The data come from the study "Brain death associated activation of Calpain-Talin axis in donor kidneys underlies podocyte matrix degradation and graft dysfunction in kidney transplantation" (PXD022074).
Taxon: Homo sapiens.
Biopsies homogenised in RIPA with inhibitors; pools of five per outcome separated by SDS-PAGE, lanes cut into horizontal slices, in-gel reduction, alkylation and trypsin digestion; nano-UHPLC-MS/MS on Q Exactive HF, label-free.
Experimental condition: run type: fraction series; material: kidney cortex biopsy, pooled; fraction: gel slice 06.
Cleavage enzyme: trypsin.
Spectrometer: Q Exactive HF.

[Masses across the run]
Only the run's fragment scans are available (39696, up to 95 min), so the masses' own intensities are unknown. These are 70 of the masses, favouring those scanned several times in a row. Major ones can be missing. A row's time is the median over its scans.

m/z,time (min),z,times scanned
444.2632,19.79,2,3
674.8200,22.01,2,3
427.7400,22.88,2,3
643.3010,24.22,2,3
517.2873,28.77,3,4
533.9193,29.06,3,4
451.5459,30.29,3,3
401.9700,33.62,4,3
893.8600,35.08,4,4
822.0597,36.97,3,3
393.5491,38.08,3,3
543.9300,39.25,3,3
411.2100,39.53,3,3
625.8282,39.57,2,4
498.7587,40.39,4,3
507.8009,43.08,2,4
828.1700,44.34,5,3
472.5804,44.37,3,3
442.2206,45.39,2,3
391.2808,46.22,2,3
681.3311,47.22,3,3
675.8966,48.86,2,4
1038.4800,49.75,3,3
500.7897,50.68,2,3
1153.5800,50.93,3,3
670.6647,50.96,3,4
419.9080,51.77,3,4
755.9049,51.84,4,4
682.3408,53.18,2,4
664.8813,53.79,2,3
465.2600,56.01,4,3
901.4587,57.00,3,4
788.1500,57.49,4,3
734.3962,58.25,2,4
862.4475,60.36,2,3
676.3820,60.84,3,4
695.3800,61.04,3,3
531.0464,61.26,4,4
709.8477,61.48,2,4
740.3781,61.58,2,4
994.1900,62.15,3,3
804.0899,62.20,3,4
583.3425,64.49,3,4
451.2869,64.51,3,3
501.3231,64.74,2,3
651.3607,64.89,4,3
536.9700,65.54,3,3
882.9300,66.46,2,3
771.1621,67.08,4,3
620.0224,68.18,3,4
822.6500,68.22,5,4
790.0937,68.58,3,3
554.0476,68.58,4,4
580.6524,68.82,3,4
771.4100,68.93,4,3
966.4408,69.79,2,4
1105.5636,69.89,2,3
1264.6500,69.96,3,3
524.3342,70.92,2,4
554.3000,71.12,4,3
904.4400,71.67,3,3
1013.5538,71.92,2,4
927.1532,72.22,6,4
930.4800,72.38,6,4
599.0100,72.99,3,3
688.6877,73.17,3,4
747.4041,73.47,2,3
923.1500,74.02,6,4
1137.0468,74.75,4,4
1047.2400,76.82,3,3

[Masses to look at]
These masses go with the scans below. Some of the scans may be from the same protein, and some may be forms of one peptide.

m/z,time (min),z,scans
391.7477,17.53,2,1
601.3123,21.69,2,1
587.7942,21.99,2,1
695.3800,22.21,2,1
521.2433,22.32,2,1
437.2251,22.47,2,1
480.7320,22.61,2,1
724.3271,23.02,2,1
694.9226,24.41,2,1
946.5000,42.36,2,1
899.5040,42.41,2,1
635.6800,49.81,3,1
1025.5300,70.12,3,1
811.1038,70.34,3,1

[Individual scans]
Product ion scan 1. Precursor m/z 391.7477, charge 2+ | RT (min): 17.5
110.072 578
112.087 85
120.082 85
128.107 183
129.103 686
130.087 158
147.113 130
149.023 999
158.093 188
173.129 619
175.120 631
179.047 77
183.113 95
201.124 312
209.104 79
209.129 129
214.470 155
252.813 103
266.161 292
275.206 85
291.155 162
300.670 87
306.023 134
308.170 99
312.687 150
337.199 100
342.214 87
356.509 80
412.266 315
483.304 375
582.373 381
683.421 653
Likeliest peptide: VTVAHKK (confidence 99%)
Protein: TBC1 domain family member 1 (TBC1D1, Q86TI0)
Peak assignments: 129.103 y1-H2O; 683.421 y6; 173.129 a2; 110.072 imm. H; 582.373 y5; 483.304 y4; 412.266 y3; 201.124 b2; 266.161 int(HK); 130.087 y1-NH3; 147.113 y1; 337.199 int(AHK); 308.170 int(VAH); 183.113 b2-H2O; 342.214 y6(2+); 275.206 y2; 209.104 int(AH)

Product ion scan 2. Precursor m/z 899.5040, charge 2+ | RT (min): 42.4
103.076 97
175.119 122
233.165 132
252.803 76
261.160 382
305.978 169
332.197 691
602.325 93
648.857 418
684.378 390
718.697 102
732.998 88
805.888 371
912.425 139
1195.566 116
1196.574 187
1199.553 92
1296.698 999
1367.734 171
Likeliest peptide: LFAVAPNQNLKEQGLR (confidence 90%)
Protein: Collagen alpha-2(VI) chain (COL6A2, P12110)
Peak assignments: 1296.698 y11; 332.197 b3; 648.857 y11(2+); 684.378 y12(2+); 261.160 b2; 1367.734 y12; 233.165 a2; 175.119 y1; 602.325 y5

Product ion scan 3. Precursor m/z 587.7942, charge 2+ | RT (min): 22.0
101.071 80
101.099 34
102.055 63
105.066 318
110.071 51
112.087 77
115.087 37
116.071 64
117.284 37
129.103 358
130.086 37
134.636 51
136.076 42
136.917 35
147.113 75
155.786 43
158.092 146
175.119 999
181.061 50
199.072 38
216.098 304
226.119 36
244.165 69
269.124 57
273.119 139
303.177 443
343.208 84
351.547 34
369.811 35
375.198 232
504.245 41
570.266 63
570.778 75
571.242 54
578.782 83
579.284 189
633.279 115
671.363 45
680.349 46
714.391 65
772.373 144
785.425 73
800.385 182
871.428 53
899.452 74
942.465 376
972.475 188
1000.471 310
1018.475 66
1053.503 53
Likeliest peptide: SQGLREEAER (confidence 99%)
Protein: Huntingtin-interacting protein 1-related protein (HIP1R, O75146)
Peak assignments: 175.119 y1; 942.465 y8-NH3; 1000.471 b9; 216.098 b2; 375.198 y3; 579.284 precursor-NH3(2+); 972.475 a9; 800.385 b7; 158.092 y1-NH3; 273.119 b3; 633.279 y5; 578.782 precursor-H2O(2+); 101.071 imm. Q; 112.087 imm. R-NH3; 102.055 imm. E; 871.428 b8; 504.245 y4; 199.072 b2-NH3

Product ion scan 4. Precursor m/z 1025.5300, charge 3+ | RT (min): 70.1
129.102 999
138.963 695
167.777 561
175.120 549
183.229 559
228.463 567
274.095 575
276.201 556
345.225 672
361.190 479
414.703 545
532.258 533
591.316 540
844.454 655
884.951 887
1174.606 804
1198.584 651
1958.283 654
Likeliest peptide: SLDVRQEELGAVVDKEMAATSAAIEDAVR picked at isotope +1 (confidence 60%)
Protein: Huntingtin-interacting protein 1-related protein (HIP1R, O75146), if the peptide is right
Peak assignments: 884.951 b16(2+); 1174.606 y12; 345.225 y3; 844.454 y8; 175.120 y1

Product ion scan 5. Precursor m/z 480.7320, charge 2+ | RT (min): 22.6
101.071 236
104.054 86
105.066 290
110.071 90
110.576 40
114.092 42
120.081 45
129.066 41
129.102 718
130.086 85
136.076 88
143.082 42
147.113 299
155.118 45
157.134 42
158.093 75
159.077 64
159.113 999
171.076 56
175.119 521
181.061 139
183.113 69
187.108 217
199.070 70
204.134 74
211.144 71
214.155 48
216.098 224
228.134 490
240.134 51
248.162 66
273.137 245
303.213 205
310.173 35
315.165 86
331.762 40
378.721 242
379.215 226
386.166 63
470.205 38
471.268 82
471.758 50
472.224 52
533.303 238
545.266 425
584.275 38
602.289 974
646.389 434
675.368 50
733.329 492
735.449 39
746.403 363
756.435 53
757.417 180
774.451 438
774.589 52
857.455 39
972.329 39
Likeliest peptide: unassigned

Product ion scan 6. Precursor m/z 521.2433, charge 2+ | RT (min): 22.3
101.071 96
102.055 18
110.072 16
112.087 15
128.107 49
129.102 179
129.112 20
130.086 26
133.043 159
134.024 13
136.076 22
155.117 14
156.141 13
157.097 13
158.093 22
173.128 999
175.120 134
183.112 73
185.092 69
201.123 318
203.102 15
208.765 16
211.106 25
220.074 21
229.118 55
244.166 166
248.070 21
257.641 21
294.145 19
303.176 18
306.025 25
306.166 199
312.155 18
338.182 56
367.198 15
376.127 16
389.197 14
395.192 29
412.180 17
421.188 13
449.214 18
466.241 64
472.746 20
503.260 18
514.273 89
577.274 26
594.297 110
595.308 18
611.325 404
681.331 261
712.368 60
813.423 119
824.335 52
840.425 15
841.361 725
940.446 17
Likeliest peptide: TVC(cam)SQQYR (confidence 99%)
Protein: Inverted formin-2 (INF2, Q27J81)
Peak assignments: 173.128 a2; 841.361 y6; 201.123 b2; 681.331 y5; 133.043 imm. C(cam); 175.120 y1; 594.297 y4; 101.071 imm. Q; 183.112 b2-H2O; 466.241 y3; 338.182 y2; 824.335 y6-NH3; 577.274 y4-NH3; 158.093 y1-NH3; 136.076 imm. Y; 220.074 int(C(cam)S-CO); 248.070 int(C(cam)S); 129.112 imm. R; 449.214 y3-NH3; 412.180 y6-H2O(2+); 376.127 int(C(cam)SQ); 112.087 imm. R-NH3; 421.188 y6(2+)

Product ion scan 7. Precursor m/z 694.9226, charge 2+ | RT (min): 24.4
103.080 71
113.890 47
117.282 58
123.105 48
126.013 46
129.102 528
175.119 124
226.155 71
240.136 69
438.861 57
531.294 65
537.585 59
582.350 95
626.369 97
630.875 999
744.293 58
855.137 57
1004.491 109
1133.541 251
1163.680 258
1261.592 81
Likeliest peptide: KPPLAQKPSVAPR (confidence 90%)
Protein: Huntingtin-interacting protein 1-related protein (HIP1R, O75146)
Peak assignments: 630.875 y12(2+); 1163.680 y11; 175.119 y1; 626.369 y6; 582.350 y11(2+); 226.155 b2

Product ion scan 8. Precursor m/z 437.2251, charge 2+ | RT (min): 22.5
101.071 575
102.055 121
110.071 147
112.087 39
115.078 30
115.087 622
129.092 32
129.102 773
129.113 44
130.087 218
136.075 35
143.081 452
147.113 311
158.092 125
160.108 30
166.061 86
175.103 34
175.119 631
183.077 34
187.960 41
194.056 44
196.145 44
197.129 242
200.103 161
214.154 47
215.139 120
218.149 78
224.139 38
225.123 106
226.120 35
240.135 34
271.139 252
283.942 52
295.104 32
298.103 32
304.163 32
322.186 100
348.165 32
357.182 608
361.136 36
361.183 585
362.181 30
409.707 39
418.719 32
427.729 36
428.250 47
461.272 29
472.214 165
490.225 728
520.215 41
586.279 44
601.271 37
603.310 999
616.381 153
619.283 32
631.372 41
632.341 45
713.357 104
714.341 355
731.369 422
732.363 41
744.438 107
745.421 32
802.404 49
Likeliest peptide: AAQLEGER (confidence 99%)
Protein: Huntingtin-interacting protein 1-related protein (HIP1R, O75146)
Peak assignments: 603.310 y5; 490.225 y4; 175.119 y1; 115.087 a2; 357.182 y6-H2O(2+); 361.183 y3; 101.071 imm. Q; 143.081 b2; 731.369 y6; 714.341 y6-NH3; 271.139 b3; 472.214 y4-H2O; 200.103 int(AQ); 158.092 y1-NH3; 102.055 imm. E; 713.357 y6-H2O; 802.404 y7; 129.113 imm. R; 586.279 y5-NH3; 112.087 imm. R-NH3; 304.163 y2

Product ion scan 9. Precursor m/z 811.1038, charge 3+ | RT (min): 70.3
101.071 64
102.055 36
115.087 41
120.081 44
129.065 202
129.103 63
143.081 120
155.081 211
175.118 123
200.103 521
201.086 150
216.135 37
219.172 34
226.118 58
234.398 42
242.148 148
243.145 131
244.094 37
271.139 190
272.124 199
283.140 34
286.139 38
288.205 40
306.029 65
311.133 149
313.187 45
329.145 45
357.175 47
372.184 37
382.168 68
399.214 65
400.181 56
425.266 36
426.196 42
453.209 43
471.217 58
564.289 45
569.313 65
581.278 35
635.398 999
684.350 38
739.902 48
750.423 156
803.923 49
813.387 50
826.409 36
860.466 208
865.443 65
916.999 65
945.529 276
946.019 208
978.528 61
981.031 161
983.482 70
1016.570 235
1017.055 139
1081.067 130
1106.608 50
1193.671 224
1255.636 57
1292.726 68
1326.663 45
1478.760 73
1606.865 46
Likeliest peptide: GAAAEAAGILQDAVSKLDDPLHLR (confidence 99%)
Protein: Huntingtin-interacting protein 1-related protein (HIP1R, O75146)
Peak assignments: 635.398 y5; 200.103 b3; 945.529 y17(2+); 1016.570 y19(2+); 1193.671 y10; 860.466 y15(2+); 129.065 b2; 272.124 int(AAE); 271.139 b4; 981.031 y18(2+); 750.423 y6; 201.086 int(AE); 242.148 int(LQ); 243.145 a4; 1081.067 y20(2+); 175.118 y1; 143.081 int(AA); 1292.726 y11; 382.168 b5-H2O; 916.999 y16(2+); 865.443 y7; 101.071 a2; 978.528 y8; 471.217 b6; 400.181 b5; 803.923 y14(2+); 739.902 y13(2+); 357.175 int(LQD); 1606.865 y14; 313.187 int(AAGI); 329.145 int(EAAG); 453.209 b6-H2O; 115.087 int(AA-CO); 288.205 y2; 286.139 int(DAV); 372.184 a5; 216.135 int(SK); 102.055 imm. E; 425.266 y3; 581.278 b8-H2O

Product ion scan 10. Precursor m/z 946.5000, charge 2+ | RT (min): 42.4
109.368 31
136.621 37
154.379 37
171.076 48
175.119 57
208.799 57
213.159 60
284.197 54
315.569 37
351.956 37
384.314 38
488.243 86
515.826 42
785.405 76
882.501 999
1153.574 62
Likeliest peptide: VIAINEVGSSHPSLPSER (confidence 90%)
Protein: Neurofascin (NFASC, O94856)
Peak assignments: 488.243 y4; 785.405 y7; 1153.574 y11; 213.159 b2; 175.119 y1; 284.197 b3

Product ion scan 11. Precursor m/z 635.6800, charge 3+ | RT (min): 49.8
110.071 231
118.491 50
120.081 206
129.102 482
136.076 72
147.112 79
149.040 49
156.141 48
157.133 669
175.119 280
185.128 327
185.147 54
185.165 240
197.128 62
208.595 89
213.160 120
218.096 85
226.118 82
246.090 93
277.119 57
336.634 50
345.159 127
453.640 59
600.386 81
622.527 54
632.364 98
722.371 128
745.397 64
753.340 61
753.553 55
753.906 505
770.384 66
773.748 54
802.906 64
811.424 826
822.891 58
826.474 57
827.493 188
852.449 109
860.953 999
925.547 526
Likeliest peptide: ALVDNEQLRHELAQLR (confidence 90%)
Protein: Huntingtin-interacting protein 1-related protein (HIP1R, O75146)
Peak assignments: 860.953 y14(2+); 811.424 y13(2+); 157.133 a2; 753.906 y12(2+); 185.128 b2; 175.119 y1; 185.165 int(LV-CO); 110.071 imm. H; 213.160 int(LV); 852.449 y14-NH3(2+); 632.364 y10(2+); 600.386 y5; 745.397 b13(2+); 802.906 y13-NH3(2+); 753.340 b7-NH3

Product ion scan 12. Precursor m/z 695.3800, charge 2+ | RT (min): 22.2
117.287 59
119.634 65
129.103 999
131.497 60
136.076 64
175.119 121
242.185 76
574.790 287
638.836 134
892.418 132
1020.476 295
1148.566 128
Likeliest peptide: LKKQEMETQVR (confidence 99%)
Protein: Huntingtin-interacting protein 1-related protein (HIP1R, O75146)
Peak assignments: 1020.476 y8; 574.790 y9(2+); 638.836 y10(2+); 892.418 y7; 1148.566 y9; 175.119 y1; 242.185 b2

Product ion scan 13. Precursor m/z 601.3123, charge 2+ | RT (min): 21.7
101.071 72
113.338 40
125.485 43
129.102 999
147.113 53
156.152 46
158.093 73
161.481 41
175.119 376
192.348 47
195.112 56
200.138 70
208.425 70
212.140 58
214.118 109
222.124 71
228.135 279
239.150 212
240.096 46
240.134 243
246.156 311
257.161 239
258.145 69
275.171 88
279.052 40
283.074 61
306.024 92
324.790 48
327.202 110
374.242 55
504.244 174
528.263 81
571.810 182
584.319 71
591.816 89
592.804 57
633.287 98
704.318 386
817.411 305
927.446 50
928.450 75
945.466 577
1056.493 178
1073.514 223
Likeliest peptide: KQQLAEEEAR (confidence 99%)
Protein: Inverted formin-2 (INF2, Q27J81)
Peak assignments: 945.466 y8; 704.318 y6; 175.119 y1; 246.156 y2; 817.411 y7; 240.134 b2-NH3; 257.161 b2; 1073.514 y9; 239.150 b2-H2O; 1056.493 y9-NH3; 504.244 y4; 633.287 y5; 528.263 y9-H2O(2+); 928.450 y8-NH3; 158.093 y1-NH3; 101.071 imm. Q; 592.804 precursor-NH3(2+); 927.446 y8-H2O

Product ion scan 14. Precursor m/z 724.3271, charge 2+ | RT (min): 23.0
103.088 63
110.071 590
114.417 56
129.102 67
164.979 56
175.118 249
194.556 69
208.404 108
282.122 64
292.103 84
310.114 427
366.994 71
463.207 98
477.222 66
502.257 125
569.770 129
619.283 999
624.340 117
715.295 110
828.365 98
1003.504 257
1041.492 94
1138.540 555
Likeliest peptide: DGHPNVLHDC(cam)QR (confidence 99%)
Protein: Huntingtin-interacting protein 1-related protein (HIP1R, O75146)
Peak assignments: 110.071 imm. H; 1138.540 y9; 310.114 b3; 175.118 y1; 569.770 y9(2+); 715.295 y5; 463.207 y3; 828.365 y6; 1041.492 y8; 292.103 b3-H2O; 282.122 a3

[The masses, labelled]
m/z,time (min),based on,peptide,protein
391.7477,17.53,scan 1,VTVAHKK,TBC1D1
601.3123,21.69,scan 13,KQQLAEEEAR,INF2
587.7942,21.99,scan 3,SQGLREEAER,HIP1R
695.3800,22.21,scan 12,LKKQEMETQVR,HIP1R
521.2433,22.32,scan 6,TVC(cam)SQQYR,INF2
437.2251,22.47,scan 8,AAQLEGER,HIP1R
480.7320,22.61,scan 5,not assigned,-
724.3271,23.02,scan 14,DGHPNVLHDC(cam)QR,HIP1R
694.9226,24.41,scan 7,KPPLAQKPSVAPR,HIP1R
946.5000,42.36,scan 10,VIAINEVGSSHPSLPSER,NFASC
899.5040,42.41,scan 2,LFAVAPNQNLKEQGLR,COL6A2
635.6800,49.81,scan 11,ALVDNEQLRHELAQLR,HIP1R
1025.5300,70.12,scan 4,SLDVRQEELGAVVDKEMAATSAAIEDAVR picked at isotope +1 (uncertain),"HIP1R, if the peptide is right"
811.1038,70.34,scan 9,GAAAEAAGILQDAVSKLDDPLHLR,HIP1R

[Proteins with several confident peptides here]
- Scans 3, 7, 8, 9, 11, 12 and 14: 7 peptides of Huntingtin-interacting protein 1-related protein (HIP1R, O75146). These scans cover residues 96-107, 405-438, 626-649, 976-986 and 1037-1049 of its 1068 residues. Scan 4 may belong here too.
- Scans 6 and 13: 2 peptides of Inverted formin-2 (INF2, Q27J81). These scans cover residues 170-177 and 941-950 of its 1249 residues.